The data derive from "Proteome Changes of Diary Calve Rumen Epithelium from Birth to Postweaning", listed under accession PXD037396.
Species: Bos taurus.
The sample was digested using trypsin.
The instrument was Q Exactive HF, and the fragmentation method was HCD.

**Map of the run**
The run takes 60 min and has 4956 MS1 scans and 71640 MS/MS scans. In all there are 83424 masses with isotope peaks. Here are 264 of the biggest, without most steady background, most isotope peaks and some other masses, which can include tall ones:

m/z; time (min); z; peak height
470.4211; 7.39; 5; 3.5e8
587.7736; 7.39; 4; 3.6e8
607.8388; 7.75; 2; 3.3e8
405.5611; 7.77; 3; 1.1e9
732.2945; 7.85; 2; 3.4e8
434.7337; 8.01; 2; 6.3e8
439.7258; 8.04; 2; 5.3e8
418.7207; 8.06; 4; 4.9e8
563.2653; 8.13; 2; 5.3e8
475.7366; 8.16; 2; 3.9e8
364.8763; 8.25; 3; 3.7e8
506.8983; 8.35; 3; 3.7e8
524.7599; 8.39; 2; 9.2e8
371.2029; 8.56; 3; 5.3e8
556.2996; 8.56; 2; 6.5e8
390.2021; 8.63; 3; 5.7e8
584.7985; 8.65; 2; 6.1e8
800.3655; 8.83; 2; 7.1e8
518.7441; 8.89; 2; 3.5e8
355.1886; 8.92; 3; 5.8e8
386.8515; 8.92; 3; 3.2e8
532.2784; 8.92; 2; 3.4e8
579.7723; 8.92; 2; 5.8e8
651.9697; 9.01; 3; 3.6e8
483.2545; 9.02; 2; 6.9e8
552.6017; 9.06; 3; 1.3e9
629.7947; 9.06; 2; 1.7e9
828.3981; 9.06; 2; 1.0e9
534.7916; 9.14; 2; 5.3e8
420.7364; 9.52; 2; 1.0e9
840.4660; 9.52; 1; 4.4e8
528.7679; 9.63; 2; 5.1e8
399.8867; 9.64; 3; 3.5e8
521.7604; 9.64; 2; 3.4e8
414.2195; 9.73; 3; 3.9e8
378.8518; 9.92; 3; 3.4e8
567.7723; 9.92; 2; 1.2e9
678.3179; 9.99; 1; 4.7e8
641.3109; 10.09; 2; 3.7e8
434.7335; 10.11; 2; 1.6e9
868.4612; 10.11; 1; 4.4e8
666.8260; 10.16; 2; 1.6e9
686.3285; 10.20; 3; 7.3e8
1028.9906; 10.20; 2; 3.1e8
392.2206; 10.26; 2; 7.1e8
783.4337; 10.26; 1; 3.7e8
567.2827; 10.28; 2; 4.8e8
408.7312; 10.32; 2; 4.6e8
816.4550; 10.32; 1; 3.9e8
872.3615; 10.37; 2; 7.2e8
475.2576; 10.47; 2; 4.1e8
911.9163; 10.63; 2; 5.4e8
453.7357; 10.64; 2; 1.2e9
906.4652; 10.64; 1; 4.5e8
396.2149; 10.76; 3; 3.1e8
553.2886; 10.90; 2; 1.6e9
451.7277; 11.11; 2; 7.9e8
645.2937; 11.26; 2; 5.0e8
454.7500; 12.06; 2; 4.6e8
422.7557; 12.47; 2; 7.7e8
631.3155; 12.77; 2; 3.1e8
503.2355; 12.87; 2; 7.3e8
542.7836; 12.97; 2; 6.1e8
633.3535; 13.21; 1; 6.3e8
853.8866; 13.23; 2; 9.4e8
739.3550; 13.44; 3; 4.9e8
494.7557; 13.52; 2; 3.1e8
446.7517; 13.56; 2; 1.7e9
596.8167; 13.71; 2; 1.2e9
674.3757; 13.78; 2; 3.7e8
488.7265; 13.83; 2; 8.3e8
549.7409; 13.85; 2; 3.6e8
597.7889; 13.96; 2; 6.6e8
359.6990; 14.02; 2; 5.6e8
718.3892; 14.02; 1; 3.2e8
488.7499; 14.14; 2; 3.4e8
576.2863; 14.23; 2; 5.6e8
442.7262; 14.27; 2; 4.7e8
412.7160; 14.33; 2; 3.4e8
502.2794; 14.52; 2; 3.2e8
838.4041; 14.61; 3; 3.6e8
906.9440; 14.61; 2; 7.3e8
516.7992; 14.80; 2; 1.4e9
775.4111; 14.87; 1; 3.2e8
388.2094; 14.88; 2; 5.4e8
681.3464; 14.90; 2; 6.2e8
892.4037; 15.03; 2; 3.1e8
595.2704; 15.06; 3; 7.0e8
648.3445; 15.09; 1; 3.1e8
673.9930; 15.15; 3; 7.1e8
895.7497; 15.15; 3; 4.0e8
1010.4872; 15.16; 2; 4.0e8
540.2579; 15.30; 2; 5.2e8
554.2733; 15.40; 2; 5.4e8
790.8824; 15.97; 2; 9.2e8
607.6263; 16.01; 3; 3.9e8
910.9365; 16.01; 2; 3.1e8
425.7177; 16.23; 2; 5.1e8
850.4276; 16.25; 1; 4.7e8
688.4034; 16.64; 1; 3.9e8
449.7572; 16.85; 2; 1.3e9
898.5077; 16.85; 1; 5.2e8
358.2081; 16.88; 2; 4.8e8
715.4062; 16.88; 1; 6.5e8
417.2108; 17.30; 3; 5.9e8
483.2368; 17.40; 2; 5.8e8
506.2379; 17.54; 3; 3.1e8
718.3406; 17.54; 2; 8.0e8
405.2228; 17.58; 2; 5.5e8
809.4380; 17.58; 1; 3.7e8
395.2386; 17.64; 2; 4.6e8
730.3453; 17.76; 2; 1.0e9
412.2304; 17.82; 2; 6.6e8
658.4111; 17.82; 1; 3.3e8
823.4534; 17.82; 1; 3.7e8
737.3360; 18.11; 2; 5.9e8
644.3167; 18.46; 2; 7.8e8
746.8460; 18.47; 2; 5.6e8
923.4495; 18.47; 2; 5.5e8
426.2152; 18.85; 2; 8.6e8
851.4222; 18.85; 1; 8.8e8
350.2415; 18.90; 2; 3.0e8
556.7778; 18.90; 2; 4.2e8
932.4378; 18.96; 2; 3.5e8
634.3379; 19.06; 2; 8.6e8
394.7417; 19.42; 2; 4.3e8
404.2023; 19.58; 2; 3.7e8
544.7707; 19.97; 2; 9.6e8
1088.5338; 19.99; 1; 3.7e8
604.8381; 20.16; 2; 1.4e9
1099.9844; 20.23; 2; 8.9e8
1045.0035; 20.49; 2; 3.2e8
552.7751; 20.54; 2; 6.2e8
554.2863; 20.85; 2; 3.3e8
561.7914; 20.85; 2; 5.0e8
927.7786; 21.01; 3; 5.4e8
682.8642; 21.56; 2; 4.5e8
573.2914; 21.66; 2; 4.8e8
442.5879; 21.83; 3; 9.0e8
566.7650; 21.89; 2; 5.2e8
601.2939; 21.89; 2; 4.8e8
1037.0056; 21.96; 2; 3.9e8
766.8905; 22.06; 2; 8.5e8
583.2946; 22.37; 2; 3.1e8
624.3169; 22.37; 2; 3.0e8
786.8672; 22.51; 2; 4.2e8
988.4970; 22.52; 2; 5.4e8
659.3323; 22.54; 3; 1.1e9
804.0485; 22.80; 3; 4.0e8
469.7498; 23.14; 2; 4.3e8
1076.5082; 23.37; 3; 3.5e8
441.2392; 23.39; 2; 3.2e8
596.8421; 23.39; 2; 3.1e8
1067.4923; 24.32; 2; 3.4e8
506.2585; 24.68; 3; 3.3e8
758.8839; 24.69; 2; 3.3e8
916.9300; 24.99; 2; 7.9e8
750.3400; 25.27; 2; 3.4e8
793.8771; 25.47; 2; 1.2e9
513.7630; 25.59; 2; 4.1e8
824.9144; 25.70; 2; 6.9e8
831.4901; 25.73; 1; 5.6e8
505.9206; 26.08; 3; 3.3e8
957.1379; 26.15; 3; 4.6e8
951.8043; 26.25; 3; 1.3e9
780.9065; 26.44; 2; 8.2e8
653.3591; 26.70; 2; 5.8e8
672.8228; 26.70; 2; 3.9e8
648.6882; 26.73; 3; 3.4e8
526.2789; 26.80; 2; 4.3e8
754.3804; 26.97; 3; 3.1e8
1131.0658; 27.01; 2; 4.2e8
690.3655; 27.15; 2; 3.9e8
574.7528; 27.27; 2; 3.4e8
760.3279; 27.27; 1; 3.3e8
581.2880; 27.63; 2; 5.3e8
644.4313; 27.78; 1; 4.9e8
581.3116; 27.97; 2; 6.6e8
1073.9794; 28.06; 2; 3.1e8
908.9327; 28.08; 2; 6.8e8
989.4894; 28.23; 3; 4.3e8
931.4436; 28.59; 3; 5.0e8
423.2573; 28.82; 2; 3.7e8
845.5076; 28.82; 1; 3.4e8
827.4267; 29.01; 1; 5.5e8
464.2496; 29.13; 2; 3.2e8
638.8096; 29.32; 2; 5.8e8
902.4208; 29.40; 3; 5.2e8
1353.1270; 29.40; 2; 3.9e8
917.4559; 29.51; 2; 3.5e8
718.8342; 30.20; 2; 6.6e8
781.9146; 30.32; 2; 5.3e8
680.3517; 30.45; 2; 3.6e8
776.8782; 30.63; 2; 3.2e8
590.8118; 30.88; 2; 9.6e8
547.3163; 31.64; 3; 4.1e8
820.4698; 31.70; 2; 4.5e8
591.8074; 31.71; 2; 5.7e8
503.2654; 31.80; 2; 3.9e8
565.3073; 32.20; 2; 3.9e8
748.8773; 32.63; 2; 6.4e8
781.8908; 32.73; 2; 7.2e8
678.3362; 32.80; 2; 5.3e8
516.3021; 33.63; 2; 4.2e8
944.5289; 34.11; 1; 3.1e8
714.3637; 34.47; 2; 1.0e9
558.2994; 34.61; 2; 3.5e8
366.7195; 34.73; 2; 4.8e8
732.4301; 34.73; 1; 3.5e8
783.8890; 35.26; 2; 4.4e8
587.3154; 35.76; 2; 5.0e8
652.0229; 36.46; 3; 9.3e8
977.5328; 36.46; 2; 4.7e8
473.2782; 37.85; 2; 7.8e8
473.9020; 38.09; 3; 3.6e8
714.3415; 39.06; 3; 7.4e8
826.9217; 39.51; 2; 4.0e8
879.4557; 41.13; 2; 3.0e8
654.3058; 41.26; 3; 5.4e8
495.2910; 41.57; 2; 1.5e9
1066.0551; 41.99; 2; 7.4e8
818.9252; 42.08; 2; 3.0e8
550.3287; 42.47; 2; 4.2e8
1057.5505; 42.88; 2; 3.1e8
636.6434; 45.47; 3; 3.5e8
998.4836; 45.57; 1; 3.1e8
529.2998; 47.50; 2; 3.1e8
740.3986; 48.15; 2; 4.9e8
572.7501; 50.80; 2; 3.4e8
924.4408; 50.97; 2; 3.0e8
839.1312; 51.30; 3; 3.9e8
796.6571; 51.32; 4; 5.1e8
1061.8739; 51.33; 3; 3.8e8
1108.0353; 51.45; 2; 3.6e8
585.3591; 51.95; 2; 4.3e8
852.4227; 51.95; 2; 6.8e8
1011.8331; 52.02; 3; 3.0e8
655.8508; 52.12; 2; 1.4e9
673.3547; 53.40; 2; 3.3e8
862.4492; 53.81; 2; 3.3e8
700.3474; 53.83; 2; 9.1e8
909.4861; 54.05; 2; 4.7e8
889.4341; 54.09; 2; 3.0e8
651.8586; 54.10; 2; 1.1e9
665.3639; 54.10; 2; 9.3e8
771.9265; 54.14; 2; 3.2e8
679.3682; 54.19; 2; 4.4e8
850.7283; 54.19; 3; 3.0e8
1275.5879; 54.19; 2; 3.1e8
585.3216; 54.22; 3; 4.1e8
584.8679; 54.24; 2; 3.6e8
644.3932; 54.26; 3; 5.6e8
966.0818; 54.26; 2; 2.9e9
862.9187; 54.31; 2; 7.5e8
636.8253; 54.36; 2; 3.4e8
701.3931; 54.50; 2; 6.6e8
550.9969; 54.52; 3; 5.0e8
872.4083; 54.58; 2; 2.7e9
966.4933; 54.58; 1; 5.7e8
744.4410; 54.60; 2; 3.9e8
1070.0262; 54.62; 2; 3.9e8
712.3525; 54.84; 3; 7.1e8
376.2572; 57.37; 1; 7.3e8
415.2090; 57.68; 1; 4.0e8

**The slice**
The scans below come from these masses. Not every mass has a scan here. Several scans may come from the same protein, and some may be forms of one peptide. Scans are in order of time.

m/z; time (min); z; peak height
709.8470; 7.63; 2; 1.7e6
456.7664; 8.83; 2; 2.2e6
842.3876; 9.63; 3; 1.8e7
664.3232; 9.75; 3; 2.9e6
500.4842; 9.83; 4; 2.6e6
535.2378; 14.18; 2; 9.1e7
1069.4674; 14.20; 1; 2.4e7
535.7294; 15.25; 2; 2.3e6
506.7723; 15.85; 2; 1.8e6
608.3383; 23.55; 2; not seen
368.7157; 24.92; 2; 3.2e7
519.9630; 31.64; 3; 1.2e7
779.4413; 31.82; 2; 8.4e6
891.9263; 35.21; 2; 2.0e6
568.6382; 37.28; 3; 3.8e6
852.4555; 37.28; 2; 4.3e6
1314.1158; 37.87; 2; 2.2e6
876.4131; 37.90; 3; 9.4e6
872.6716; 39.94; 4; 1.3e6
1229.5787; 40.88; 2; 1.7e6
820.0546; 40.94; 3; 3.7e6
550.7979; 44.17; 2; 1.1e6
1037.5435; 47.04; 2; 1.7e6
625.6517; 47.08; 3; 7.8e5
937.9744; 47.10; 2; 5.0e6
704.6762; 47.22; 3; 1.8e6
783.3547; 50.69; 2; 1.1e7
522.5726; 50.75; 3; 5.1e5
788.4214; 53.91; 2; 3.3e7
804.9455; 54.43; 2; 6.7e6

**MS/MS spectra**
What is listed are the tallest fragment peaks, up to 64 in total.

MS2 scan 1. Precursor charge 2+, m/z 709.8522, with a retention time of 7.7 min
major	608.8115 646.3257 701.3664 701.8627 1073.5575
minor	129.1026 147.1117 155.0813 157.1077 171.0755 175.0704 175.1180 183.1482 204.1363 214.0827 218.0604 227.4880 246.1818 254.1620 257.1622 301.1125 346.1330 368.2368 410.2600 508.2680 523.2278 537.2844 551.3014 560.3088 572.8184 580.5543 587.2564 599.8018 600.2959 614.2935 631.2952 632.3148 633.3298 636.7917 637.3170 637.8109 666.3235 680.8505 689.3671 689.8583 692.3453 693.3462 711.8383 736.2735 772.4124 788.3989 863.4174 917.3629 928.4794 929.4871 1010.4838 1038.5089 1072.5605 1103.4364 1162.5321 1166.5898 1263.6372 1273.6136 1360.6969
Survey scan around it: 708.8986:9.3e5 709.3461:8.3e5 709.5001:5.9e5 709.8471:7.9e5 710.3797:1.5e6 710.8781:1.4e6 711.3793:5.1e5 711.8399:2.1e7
Peptide: KQC[Carbamidomethyl]VDHYNQVK [0.90]
What each peak is: 129.1026 (y1-H2O), 147.1117 (y1), 246.1818 (y2), 257.1622 (b2), 523.2278 (b8++), 587.2564 (b9++), 631.2952 (b5), 636.7917 (b10++), 788.3989 (y6), 1162.5321 (y9)

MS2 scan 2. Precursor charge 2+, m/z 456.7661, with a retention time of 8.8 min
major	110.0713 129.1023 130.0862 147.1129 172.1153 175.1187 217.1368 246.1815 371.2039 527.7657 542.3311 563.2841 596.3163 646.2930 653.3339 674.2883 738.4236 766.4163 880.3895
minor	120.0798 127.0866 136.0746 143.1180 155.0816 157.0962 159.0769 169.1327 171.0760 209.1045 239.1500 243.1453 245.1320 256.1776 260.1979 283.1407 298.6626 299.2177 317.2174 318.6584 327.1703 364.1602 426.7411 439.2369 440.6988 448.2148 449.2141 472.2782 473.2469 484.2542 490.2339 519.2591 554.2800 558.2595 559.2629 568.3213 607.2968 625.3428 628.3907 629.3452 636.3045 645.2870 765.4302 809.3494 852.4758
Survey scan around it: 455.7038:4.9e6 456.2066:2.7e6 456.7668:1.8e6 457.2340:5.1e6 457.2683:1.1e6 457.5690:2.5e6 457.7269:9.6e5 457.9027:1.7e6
Peptide: VRDPQGIK [0.95]
What each peak is: 129.1023 (y1-H2O), 130.0862 (y1-NH3), 147.1129 (y1), 239.1500 (b2-NH3), 256.1776 (b2), 260.1979 (y2), 283.1407 (PQG internal), 298.6626 (b5++), 317.2174 (y3), 318.6584 (b6-NH3++), 327.1703 (b6++), 371.2039 (b3), 542.3311 (y5), 568.3213 (a5), 596.3163 (b5), 625.3428 (a6), 636.3045 (b6-NH3), 653.3339 (b6), 738.4236 (a7), 766.4163 (b7)

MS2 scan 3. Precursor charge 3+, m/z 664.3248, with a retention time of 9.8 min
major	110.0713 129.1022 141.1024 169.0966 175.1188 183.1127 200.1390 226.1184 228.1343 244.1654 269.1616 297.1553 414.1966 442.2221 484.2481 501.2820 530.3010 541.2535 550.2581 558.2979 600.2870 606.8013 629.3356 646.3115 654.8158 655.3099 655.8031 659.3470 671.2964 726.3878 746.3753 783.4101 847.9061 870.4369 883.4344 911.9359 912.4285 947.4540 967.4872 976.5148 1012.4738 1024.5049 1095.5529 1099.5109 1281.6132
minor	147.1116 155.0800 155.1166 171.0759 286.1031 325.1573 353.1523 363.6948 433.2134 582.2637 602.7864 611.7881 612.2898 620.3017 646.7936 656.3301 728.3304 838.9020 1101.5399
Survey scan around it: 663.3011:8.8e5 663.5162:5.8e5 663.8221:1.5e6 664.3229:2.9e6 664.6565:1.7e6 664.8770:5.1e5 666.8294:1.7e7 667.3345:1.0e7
Peptide: GGSIKFSQSSQ[Deamidated]SSQRYSR [0.85]
What each peak is: 175.1188 (y1), 297.1553 (b4-H2O), 433.2134 (y7-H2O++), 442.2221 (y7++), 541.2535 (y9-H2O++), 550.2581 (y9++), 659.3470 (b7-H2O), 838.9020 (y14++), 883.4344 (y7), 1012.4738 (y8), 1099.5109 (y9)

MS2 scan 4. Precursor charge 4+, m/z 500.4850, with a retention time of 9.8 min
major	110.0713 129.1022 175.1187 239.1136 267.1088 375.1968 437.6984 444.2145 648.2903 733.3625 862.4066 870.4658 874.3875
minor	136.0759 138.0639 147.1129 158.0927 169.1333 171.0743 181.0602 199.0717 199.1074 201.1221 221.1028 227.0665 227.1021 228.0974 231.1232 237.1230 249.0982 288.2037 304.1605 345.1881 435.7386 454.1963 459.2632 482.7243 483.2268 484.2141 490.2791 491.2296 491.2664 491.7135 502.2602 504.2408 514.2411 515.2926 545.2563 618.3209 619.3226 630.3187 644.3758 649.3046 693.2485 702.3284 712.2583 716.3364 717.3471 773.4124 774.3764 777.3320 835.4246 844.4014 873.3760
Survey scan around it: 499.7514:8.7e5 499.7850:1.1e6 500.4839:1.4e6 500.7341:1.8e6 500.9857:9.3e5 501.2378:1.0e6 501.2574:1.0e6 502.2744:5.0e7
Peptide: EDITHTYKHPEGSEAER [0.99]
What each peak is: 110.0713 (H immonium), 136.0759 (Y immonium), 158.0927 (y1-NH3), 175.1187 (y1), 227.0665 (b2-H2O), 304.1605 (y2), 375.1968 (y3), 437.6984 (y8++), 504.2408 (y4), 514.2411 (y13+++), 648.2903 (y6), 702.3284 (y12++), 777.3320 (y7), 874.3875 (y8)
Another precursor seems to contribute: HENEMALR [z=2] - 267.1088 (b2), 288.2037 (y2), 490.2791 (y4), 619.3226 (y5), 733.3625 (y6), 862.4066 (y7)

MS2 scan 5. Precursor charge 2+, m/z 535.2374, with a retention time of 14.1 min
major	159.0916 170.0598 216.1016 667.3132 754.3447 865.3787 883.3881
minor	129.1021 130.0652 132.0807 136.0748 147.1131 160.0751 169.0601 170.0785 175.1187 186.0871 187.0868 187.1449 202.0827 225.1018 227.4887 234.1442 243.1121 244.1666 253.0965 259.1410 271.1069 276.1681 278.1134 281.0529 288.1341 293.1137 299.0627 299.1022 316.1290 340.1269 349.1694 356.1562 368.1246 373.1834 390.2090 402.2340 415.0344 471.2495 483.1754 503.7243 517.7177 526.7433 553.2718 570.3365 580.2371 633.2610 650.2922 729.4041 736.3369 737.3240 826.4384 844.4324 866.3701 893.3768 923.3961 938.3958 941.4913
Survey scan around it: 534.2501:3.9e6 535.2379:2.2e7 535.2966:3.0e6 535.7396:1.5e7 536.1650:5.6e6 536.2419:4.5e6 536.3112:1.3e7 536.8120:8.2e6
Peptide: WESNYNTR [0.99]
What each peak is: 136.0748 (Y immonium), 159.0916 (W immonium), 175.1187 (y1), 202.0827 (SN internal), 259.1410 (y2-NH3), 276.1681 (y2), 278.1134 (NY internal), 288.1341 (a2), 316.1290 (b2), 373.1834 (y3-NH3), 390.2090 (y3), 553.2718 (y4), 650.2922 (y5-NH3), 667.3132 (y5), 736.3369 (y6-H2O), 737.3240 (y6-NH3), 754.3447 (y6), 865.3787 (y7-H2O), 866.3701 (y7-NH3), 883.3881 (y7)

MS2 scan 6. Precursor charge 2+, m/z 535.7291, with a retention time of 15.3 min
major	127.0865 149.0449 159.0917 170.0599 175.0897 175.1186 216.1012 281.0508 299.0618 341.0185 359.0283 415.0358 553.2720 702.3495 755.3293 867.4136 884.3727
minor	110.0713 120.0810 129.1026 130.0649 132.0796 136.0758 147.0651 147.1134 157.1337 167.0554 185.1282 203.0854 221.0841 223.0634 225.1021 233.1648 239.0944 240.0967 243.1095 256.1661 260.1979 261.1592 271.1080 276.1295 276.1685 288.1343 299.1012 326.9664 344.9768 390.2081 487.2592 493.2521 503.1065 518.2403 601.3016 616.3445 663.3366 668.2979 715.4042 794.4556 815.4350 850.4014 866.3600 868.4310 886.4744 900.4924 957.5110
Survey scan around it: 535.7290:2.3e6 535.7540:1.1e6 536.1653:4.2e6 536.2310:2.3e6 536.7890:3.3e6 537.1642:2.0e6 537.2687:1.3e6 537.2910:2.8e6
Relative to scan 5, this peptide measures about 0.98 Da heavier. The peaks in common include that scan's y1, y2, y3 and y4. Shifted by that mass: that scan's y5 to 668.2979, y6 to 755.3293, y7 to 884.3727.
Peptide: WESN[Deamidated]YNTR [0.99]
What each peak is: 136.0758 (Y immonium), 159.0917 (W immonium), 175.1186 (y1), 276.1685 (y2), 288.1343 (a2), 390.2081 (y3), 553.2720 (y4), 668.2979 (y5), 755.3293 (y6), 866.3600 (y7-H2O), 884.3727 (y7)

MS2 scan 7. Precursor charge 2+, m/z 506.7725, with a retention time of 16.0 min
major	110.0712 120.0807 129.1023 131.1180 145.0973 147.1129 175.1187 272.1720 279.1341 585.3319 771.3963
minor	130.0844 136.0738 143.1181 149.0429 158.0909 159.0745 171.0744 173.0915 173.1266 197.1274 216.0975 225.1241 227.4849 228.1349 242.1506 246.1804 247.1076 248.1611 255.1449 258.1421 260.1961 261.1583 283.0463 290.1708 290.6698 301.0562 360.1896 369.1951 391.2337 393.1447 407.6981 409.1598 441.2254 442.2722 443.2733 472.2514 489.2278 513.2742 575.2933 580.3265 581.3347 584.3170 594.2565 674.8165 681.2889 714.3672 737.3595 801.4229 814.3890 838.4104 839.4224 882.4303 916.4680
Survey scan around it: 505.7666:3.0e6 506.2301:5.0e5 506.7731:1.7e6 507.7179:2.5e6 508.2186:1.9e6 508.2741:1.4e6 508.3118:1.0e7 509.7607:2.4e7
Peptide: LQGELAEPR [0.99]
What each peak is: 158.0909 (y1-NH3), 175.1187 (y1), 225.1241 (b2-NH3), 242.1506 (b2), 255.1449 (y2-NH3), 272.1720 (y2), 441.2254 (y8-H2O++), 472.2514 (y4), 585.3319 (y5), 714.3672 (y6), 771.3963 (y7), 882.4303 (y8-NH3)

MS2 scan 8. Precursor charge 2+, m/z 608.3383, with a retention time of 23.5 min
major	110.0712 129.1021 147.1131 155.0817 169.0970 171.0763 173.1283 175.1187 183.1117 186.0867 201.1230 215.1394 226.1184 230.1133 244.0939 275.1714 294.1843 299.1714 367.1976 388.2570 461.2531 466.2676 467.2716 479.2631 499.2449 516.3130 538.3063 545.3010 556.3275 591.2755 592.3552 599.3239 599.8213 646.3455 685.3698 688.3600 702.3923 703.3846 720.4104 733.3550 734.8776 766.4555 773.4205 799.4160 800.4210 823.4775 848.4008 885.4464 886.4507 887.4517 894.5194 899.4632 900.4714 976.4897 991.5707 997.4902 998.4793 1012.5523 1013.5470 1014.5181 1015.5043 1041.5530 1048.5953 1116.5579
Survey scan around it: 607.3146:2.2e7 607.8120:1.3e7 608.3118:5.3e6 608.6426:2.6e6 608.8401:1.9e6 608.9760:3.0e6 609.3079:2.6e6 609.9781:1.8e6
Peptide: no reliable match

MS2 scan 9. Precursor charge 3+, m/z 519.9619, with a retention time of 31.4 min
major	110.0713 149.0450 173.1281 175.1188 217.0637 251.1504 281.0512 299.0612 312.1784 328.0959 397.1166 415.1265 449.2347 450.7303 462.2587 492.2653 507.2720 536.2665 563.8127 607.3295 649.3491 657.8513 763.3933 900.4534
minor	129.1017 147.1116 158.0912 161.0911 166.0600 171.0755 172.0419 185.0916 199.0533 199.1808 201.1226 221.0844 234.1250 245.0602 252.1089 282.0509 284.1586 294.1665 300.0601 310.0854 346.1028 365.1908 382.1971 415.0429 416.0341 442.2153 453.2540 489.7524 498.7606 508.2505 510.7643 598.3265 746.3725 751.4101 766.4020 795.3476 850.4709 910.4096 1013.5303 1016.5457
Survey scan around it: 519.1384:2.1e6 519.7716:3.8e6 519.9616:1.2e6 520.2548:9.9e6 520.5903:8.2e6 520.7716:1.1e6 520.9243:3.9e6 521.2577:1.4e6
Peptide: APALVNAAVTYSKPR [0.60]
What each peak is: 158.0912 (y1-NH3), 175.1188 (y1), 751.4101 (y6), 850.4709 (y7)

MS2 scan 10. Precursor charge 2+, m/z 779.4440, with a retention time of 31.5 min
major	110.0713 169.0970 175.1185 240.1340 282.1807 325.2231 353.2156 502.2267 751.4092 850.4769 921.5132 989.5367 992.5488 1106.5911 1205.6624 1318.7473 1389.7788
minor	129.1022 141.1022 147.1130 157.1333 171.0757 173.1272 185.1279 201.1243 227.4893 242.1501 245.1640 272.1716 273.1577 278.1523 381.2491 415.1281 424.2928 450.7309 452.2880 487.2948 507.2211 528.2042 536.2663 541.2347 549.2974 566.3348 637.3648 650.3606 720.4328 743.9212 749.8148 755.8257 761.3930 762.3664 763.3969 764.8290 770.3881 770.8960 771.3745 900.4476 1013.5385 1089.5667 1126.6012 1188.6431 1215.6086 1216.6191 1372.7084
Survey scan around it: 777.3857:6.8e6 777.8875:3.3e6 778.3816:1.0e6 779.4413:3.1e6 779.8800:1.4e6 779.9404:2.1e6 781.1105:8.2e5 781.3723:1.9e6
Peptide: APALVNAAVTYSKPR [0.99]
What each peak is: 141.1022 (a2), 157.1333 (AL-CO internal), 169.0970 (b2), 173.1272 (VT-CO internal), 175.1185 (y1), 185.1279 (AL internal), 201.1243 (VT internal), 240.1340 (b3), 242.1501 (AAV internal), 272.1716 (y2), 282.1807 (PAL internal), 325.2231 (a4), 353.2156 (b4), 381.2491 (PALV internal), 424.2928 (a5), 452.2880 (b5), 487.2948 (y4), 549.2974 (b6-NH3), 637.3648 (b7), 650.3606 (y5), 743.9212 (y14++), 751.4092 (y6), 850.4769 (y7), 921.5132 (y8), 992.5488 (y9), 1089.5667 (y10-NH3), 1106.5911 (y10), 1188.6431 (y11-NH3), 1205.6624 (y11), 1318.7473 (y12), 1389.7788 (y13)

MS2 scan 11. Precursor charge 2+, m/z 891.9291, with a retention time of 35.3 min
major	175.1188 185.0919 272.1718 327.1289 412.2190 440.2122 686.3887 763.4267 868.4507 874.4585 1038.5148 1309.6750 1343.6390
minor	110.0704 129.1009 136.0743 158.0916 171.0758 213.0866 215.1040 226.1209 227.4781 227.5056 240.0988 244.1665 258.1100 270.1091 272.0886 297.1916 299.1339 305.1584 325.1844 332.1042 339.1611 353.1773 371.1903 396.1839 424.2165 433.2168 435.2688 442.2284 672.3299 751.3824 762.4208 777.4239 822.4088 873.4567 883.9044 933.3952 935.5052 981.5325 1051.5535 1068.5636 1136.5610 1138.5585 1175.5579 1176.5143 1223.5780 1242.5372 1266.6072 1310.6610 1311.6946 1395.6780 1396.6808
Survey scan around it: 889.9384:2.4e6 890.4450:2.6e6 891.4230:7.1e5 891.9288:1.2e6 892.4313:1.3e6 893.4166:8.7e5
Peptide: DSSPSPGSSLPSPLSDPR [0.90]
What each peak is: 158.0916 (y1-NH3), 175.1188 (y1), 272.0886 (b3-H2O), 272.1718 (y2), 442.2284 (PGSSL internal), 868.4507 (y8), 981.5325 (y9), 1068.5636 (y10), 1309.6750 (y13)
Another precursor seems to contribute: DPGGIPAGSTDEPPMLTK [z=2] - 213.0866 (b2), 270.1091 (b3), 327.1289 (b4), 440.2122 (b5), 686.3887 (y6), 1175.5579 (y11)

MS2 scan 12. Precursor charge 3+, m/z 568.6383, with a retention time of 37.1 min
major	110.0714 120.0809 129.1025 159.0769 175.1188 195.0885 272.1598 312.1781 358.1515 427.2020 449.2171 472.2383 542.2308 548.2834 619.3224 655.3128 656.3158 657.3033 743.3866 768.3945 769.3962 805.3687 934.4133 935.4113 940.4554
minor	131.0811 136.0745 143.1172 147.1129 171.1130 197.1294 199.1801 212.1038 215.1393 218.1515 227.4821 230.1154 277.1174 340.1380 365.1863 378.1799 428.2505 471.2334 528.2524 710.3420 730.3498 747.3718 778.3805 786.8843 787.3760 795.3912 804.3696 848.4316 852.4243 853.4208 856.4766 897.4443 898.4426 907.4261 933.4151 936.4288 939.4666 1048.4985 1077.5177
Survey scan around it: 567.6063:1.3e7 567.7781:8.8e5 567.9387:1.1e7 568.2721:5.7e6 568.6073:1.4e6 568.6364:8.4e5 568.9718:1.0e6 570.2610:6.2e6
Peptide: SALLKDDITQAVAC[Carbamidomethyl]AK [0.99]
What each peak is: 129.1025 (y1-H2O), 131.0811 (a2), 147.1129 (y1), 159.0769 (b2), 218.1515 (y2), 272.1598 (b3), 378.1799 (y3), 449.2171 (y4), 548.2834 (y5), 619.3224 (y6), 730.3498 (y7-NH3), 743.3866 (b7), 747.3718 (y7), 848.4316 (y8), 856.4766 (b8)

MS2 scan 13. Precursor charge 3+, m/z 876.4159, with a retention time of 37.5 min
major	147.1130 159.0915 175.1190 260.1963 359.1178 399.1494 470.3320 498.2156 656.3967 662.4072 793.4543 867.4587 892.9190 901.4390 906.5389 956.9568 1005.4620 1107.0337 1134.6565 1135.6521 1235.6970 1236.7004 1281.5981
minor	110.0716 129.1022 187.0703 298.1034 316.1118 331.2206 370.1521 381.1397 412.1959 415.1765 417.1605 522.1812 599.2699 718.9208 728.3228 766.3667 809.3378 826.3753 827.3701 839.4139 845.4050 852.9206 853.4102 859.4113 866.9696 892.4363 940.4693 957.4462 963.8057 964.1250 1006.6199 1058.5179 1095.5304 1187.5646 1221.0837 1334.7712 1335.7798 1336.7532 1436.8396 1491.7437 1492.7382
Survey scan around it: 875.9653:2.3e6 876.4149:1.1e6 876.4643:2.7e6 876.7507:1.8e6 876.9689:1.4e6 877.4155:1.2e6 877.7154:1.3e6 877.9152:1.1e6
Peptide: WGGNPWQPPTTPSPEPEPEPDRR [0.90]
What each peak is: 159.0915 (W immonium), 175.1190 (y1), 331.2206 (y2), 415.1765 (b4), 809.3378 (b7-NH3), 826.3753 (b7), 852.9206 (y15++), 892.4363 (y16-H2O++), 892.9190 (y16-NH3++), 901.4390 (y16++), 956.9568 (y17-NH3++), 1058.5179 (y18++), 1107.0337 (y19++), 1221.0837 (y22++)

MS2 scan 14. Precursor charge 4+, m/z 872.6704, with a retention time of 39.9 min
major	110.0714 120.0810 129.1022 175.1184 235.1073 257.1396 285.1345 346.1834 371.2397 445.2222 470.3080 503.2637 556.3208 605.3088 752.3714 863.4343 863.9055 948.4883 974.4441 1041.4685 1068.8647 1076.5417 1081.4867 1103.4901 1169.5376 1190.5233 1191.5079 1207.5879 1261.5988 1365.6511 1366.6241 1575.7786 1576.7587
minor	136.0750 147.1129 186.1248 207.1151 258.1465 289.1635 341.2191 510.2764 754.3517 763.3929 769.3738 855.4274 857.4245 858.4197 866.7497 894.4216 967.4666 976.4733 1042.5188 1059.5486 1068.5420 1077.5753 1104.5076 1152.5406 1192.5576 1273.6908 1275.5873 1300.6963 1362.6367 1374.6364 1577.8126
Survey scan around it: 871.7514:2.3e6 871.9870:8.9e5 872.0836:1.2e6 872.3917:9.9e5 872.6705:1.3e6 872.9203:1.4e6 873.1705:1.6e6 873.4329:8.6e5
Peptide: HFPEAGIHYVDSTTGDGKPLPVQFSGNC[Carbamidomethyl]SLEK [0.90]
What each peak is: 110.0714 (H immonium), 120.0810 (F immonium), 129.1022 (y1-H2O), 136.0750 (Y immonium), 147.1129 (y1), 257.1396 (a2), 258.1465 (y2-H2O), 285.1345 (b2), 445.2222 (b8++), 605.3088 (PEAGIH internal), 752.3714 (b7), 1041.4685 (y9), 1169.5376 (y10), 1365.6511 (y12), 1575.7786 (y14)

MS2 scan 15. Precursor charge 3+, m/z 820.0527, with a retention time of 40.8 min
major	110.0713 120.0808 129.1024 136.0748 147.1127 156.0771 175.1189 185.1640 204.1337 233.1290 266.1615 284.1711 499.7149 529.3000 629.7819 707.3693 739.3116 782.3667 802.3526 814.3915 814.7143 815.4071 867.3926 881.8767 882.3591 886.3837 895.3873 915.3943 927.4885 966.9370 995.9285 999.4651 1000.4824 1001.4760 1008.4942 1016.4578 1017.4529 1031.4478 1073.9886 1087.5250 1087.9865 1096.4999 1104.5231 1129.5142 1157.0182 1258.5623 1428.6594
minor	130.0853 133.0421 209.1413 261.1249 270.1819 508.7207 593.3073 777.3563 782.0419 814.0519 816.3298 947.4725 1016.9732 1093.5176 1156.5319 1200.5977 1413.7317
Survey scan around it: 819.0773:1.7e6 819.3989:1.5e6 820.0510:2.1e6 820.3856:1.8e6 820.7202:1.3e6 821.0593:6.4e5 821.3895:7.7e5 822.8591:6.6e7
Peptide: PYESSDHVTLELC[Carbamidomethyl]IGNNPEVGK [0.99]
What each peak is: 110.0713 (H immonium), 129.1024 (y1-H2O), 130.0853 (y1-NH3), 133.0421 (C(cam) immonium), 136.0748 (Y immonium), 147.1127 (y1), 204.1337 (y2), 233.1290 (a2), 261.1249 (b2), 499.7149 (b9-H2O++), 508.7207 (b9++), 529.3000 (y5), 629.7819 (b11++), 814.0519 (precursor-H2O+++), 814.3915 (y8), 816.3298 (b7), 915.3943 (b8), 927.4885 (y9), 1087.5250 (y10), 1129.5142 (b10), 1156.5319 (b21++), 1200.5977 (y11), 1258.5623 (b11)

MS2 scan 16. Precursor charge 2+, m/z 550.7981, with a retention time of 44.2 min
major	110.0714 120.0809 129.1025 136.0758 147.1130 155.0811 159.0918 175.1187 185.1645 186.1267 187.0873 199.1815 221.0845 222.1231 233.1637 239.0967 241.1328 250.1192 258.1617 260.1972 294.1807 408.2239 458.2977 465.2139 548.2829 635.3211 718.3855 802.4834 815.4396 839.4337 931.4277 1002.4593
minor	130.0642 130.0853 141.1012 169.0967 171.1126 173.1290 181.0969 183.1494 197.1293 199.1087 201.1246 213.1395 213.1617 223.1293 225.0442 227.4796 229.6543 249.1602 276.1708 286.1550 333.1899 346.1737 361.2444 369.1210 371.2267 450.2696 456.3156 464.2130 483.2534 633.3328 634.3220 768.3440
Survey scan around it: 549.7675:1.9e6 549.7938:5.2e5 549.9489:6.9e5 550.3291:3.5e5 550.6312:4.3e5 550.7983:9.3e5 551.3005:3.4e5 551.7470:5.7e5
Peptide: WVPGLSQWK [0.99]
What each peak is: 129.1025 (y1-H2O), 130.0853 (y1-NH3), 147.1130 (y1), 159.0918 (W immonium), 258.1617 (a2), 286.1550 (b2), 333.1899 (y2), 408.2239 (y7++), 483.2534 (PGLSQ internal), 548.2829 (y4), 718.3855 (y6), 815.4396 (y7)

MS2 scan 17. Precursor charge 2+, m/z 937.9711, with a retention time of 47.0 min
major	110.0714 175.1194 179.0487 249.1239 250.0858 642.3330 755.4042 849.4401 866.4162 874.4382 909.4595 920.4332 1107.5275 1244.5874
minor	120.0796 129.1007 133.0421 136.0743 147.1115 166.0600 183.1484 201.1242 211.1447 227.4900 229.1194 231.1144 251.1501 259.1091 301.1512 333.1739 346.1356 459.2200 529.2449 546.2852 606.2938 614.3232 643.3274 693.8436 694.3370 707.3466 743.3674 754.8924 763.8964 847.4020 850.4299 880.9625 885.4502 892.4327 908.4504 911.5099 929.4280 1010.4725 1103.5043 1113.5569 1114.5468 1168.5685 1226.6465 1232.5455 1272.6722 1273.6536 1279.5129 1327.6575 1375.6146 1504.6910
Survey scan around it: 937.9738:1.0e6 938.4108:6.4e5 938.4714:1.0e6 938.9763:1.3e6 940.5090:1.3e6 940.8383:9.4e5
Peptide: IPC[Carbamidomethyl]SALLKDDITQAVAC[Carbamidomethyl] [0.99]
What each peak is: 133.0421 (C(cam) immonium), 179.0487 (y1), 183.1484 (a2), 211.1447 (b2), 250.0858 (y2), 301.1512 (TQA internal), 529.2449 (b5), 642.3330 (b6), 754.8924 (b14-H2O++), 763.8964 (b14++), 1103.5043 (y10-NH3), 1113.5569 (b10), 1226.6465 (b11)

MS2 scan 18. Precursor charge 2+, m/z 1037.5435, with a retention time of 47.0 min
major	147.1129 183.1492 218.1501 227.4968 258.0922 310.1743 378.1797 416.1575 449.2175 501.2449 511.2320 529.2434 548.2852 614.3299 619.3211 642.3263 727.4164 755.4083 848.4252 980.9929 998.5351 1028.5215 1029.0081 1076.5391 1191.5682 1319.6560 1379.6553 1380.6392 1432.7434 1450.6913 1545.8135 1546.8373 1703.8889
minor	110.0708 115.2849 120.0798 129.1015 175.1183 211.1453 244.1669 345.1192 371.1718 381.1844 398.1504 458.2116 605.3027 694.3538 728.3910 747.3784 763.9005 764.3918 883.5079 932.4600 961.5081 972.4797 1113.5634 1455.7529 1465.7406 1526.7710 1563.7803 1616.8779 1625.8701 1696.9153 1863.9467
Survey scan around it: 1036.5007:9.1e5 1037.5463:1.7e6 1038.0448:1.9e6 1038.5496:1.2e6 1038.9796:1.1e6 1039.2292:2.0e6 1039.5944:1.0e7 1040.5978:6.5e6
Compared with scan 17, the neutral mass is about 199.14 Da heavier. Shared peaks include scan 17's b2, b5, b6, b10 and b14++.
Peptide: IPC[Carbamidomethyl]SALLKDDITQAVAC[Carbamidomethyl]AK [0.99]
What each peak is: 129.1015 (y1-H2O), 147.1129 (y1), 183.1492 (a2), 211.1453 (b2), 218.1501 (y2), 258.0922 (PC[Carbamidomethyl] internal), 371.1718 (b3), 378.1797 (y3), 416.1575 (PC[Carbamidomethyl]SA internal), 449.2175 (y4), 458.2116 (b4), 501.2449 (a5), 511.2320 (b5-H2O), 529.2434 (b5), 548.2852 (y5), 605.3027 (b11-NH3++), 614.3299 (a6), 619.3211 (y6), 642.3263 (b6), 727.4164 (a7), 728.3910 (b13++), 747.3784 (y7), 755.4083 (b7), 763.9005 (b14++), 848.4252 (y8), 883.5079 (b8), 932.4600 (y17++), 961.5081 (y9), 972.4797 (y18-NH3++), 980.9929 (y18++), 998.5351 (b9), 1028.5215 (precursor-H2O++), 1029.0081 (precursor-NH3++), 1076.5391 (y10), 1113.5634 (b10), 1191.5682 (y11), 1319.6560 (y12), 1432.7434 (y13), 1455.7529 (b13), 1526.7710 (b14), 1545.8135 (y14), 1616.8779 (y15), 1625.8701 (b15), 1696.9153 (b16), 1703.8889 (y16), 1863.9467 (y17)

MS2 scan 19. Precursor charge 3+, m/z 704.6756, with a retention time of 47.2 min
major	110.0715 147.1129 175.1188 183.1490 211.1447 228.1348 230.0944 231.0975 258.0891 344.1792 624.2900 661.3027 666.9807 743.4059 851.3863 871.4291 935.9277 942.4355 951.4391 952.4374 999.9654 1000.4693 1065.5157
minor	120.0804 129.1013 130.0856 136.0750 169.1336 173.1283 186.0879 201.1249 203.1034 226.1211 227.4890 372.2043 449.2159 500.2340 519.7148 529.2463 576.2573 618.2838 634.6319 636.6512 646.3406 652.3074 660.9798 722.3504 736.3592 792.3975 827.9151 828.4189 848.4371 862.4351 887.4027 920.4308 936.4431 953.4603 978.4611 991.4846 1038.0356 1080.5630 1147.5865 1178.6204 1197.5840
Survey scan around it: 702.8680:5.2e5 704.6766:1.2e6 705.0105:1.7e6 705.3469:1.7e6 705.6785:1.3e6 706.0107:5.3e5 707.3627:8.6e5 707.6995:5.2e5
Relative to scan 18, the neutral mass is about 37.93 Da heavier. The peaks in common include scan 18's b2, b5, y1, y4 and y8. Moved by the same mass, divided by the ion's charge: scan 18's y17++ to 951.4391, y18++ to 999.9654.
Peptide: IPC[Carbamidomethyl]SALLKDDITQAVAC[Carbamidomethyl]AK + a calcium ion in place of two protons (+37.947 Da) (site open) [0.90]
What each peak is: 129.1013 (y1-H2O), 130.0856 (y1-NH3), 147.1129 (y1), 183.1490 (a2), 201.1249 (y2-NH3), 211.1447 (b2), 449.2159 (y4), 529.2463 (b5), 576.2573 (b10++), 624.2900 (b11-NH3++), 634.6319 (y17+++), 666.9807 (y18+++), 792.3975 (y14++), 827.9151 (y15++), 828.4189 (y15++ isotope), 848.4371 (y8), 862.4351 (y16-H2O++), 871.4291 (y16++), 942.4355 (y17-H2O++), 951.4391 (y17++), 999.9654 (y18++), 1000.4693 (y18++ isotope)

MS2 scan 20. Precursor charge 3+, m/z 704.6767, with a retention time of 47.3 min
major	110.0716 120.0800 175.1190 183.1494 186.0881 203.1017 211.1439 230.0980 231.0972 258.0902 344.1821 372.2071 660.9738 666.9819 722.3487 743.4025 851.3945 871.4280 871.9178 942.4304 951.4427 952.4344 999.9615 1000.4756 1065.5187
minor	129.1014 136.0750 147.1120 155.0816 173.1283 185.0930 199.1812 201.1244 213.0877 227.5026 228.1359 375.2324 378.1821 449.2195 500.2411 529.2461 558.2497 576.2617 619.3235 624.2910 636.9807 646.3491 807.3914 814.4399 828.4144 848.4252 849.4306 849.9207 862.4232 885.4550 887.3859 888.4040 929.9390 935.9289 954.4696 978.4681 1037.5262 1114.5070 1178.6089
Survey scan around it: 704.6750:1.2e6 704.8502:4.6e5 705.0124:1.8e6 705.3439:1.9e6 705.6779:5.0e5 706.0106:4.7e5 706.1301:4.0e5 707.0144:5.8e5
The same precursor as scan 19 and at about the same time. Shared peaks include scan 19's b10++, y1, y4, y8, y16++, y17++, y18++ and y18+++.
Peptide: IPC[Carbamidomethyl]SALLKDDITQAVAC[Carbamidomethyl]AK + a calcium ion in place of two protons (+37.947 Da) (site open) [0.90]
What each peak is: 129.1014 (y1-H2O), 147.1120 (y1), 183.1494 (a2), 201.1244 (y2-NH3), 211.1439 (b2), 378.1821 (y3), 449.2195 (y4), 529.2461 (b5), 576.2617 (b10++), 619.3235 (y6), 624.2910 (b11-NH3++), 666.9819 (y18+++), 848.4252 (y8), 862.4232 (y16-H2O++), 871.4280 (y16++), 942.4304 (y17-H2O++), 951.4427 (y17++), 999.9615 (y18++), 1114.5070 (y10)

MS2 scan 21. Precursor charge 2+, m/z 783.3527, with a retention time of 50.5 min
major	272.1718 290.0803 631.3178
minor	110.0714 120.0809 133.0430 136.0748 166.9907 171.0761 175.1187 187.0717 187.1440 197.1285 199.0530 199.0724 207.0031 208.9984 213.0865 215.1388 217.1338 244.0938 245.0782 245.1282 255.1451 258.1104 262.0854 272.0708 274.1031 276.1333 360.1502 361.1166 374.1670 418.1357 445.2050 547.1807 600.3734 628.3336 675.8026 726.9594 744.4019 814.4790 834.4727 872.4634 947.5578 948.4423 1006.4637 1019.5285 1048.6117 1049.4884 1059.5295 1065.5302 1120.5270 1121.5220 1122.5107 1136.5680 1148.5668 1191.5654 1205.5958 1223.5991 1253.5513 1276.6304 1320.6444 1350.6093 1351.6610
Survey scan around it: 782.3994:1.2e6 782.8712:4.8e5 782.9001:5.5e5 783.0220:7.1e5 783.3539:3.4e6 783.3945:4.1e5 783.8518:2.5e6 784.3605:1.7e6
Peptide: C[Carbamidomethyl]EAGEFQLPFDPR [0.99]
What each peak is: 120.0809 (F immonium), 133.0430 (a1), 175.1187 (y1), 187.0717 (GE internal), 213.0865 (DP internal), 217.1338 (PF-CO internal), 245.1282 (PF internal), 255.1451 (y2-NH3), 258.1104 (EAG internal), 262.0854 (a2), 272.0708 (b2-H2O), 272.1718 (y2), 276.1333 (FQ internal), 290.0803 (b2), 361.1166 (b3), 418.1357 (b4), 547.1807 (b5), 631.3178 (y5), 744.4019 (y6), 872.4634 (y7), 1019.5285 (y8), 1148.5668 (y9), 1205.5958 (y10), 1276.6304 (y11)

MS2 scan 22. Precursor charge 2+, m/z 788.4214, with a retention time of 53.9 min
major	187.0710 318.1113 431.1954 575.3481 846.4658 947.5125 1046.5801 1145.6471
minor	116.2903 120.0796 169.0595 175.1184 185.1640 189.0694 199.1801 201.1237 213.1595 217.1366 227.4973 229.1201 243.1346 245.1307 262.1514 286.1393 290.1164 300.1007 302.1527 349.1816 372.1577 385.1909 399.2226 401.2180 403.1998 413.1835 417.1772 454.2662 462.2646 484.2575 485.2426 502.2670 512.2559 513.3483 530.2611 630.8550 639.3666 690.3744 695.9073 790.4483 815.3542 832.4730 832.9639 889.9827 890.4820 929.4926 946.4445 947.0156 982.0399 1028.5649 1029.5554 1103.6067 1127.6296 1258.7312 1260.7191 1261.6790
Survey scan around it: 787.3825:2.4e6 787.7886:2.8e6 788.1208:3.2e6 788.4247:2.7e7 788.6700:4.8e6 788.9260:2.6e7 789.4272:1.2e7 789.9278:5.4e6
Peptide: EGMLVVTGVDLLSSR [0.99]
What each peak is: 169.0595 (b2-H2O), 175.1184 (y1), 185.1640 (LV-CO internal), 187.0710 (b2), 189.0694 (GM internal), 201.1237 (VT internal), 213.1595 (LV internal), 217.1366 (ML-CO internal), 245.1307 (ML internal), 262.1514 (y2), 290.1164 (a3), 300.1007 (b3-H2O), 302.1527 (GML internal), 318.1113 (b3), 349.1816 (y3), 401.2180 (GMLV internal), 403.1998 (a4), 413.1835 (b4-H2O), 431.1954 (b4), 462.2646 (y4), 502.2670 (a5), 512.2559 (b5-H2O), 530.2611 (b5), 575.3481 (y5), 690.3744 (y6), 846.4658 (y8), 929.4926 (y9-H2O), 947.5125 (y9), 1028.5649 (y10-H2O), 1029.5554 (y10-NH3), 1046.5801 (y10), 1127.6296 (y11-H2O), 1145.6471 (y11), 1258.7312 (y12)

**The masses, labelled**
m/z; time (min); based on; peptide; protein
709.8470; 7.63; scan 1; KQC[Carbamidomethyl]VDHYNQVK; NDUFA10
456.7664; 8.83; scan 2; VRDPQGIK; Lysozyme C, milk isozyme (Q6B411)
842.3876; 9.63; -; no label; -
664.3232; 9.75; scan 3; GGSIKFSQSSQ[Deamidated]SSQRYSR; -
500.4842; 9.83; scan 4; EDITHTYKHPEGSEAER; TGM1
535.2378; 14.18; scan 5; WESNYNTR; Lysozyme C, milk isozyme (Q6B411)
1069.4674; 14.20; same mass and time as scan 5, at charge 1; WESNYNTR; Lysozyme C, milk isozyme (Q6B411)
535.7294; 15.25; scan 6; WESN[Deamidated]YNTR; Lysozyme C, milk isozyme (Q6B411)
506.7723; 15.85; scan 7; LQGELAEPR; NSUN2
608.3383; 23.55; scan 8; no label; -
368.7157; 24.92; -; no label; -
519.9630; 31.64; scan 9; APALVNAAVTYSKPR (uncertain); ATP5MG, if the peptide is right
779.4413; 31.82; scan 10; APALVNAAVTYSKPR; ATP5MG
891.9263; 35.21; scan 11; DSSPSPGSSLPSPLSDPR; BICD2
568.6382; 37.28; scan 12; SALLKDDITQAVAC[Carbamidomethyl]AK; Lysozyme C, milk isozyme (Q6B411)
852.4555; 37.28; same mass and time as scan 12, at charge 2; SALLKDDITQAVAC[Carbamidomethyl]AK; Lysozyme C, milk isozyme (Q6B411)
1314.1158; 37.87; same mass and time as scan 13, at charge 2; WGGNPWQPPTTPSPEPEPEPDRR; TGM1
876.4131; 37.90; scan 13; WGGNPWQPPTTPSPEPEPEPDRR; TGM1
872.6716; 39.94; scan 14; HFPEAGIHYVDSTTGDGKPLPVQFSGNC[Carbamidomethyl]SLEK; NDUFA10
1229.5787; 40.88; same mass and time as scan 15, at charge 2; PYESSDHVTLELC[Carbamidomethyl]IGNNPEVGK; TGM1
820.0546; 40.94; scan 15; PYESSDHVTLELC[Carbamidomethyl]IGNNPEVGK; TGM1
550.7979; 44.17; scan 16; WVPGLSQWK; NSUN2
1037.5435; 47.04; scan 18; IPC[Carbamidomethyl]SALLKDDITQAVAC[Carbamidomethyl]AK; Lysozyme C, milk isozyme (Q6B411)
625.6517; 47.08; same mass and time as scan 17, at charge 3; IPC[Carbamidomethyl]SALLKDDITQAVAC[Carbamidomethyl]; Lysozyme C, milk isozyme (Q6B411)
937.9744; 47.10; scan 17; IPC[Carbamidomethyl]SALLKDDITQAVAC[Carbamidomethyl]; Lysozyme C, milk isozyme (Q6B411)
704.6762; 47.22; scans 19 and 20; IPC[Carbamidomethyl]SALLKDDITQAVAC[Carbamidomethyl]AK with a calcium ion in place of two protons (+37.947 Da) (unlocalised); Lysozyme C, milk isozyme (Q6B411)
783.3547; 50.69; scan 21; C[Carbamidomethyl]EAGEFQLPFDPR; TGM1
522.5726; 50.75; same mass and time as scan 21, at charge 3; C[Carbamidomethyl]EAGEFQLPFDPR; TGM1
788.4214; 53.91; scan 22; EGMLVVTGVDLLSSR; TGM1
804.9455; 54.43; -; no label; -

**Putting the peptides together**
- Scans 1 and 14: 2 peptides of NADH dehydrogenase [ubiquinone] 1 alpha subcomplex subunit 10, mitochondrial (NDUFA10, P34942). These scans cover residues 73-104 and 169-179 of its 343 residues.
- Scans 2, 5, 6, 12, 17, 18, 19 and 20: 5 peptides of Lysozyme C, milk isozyme (Q6B411). These scans cover residues 52-59, 97-115 and 118-125 of its 148 residues.
- Scans 4, 13, 15, 21 and 22: 5 peptides of Protein-glutamine gamma-glutamyltransferase K (TGM1, F1MBB7). These scans cover residues 19-41, 138-152, 187-208, 259-271 and 569-585 of its 847 residues.
- Scans 7 and 16: 2 peptides of tRNA (cytosine(34)-C(5))-methyltransferase (NSUN2, A0AAA9SZ98). These scans cover residues 356-364 and 441-449 of its 777 residues.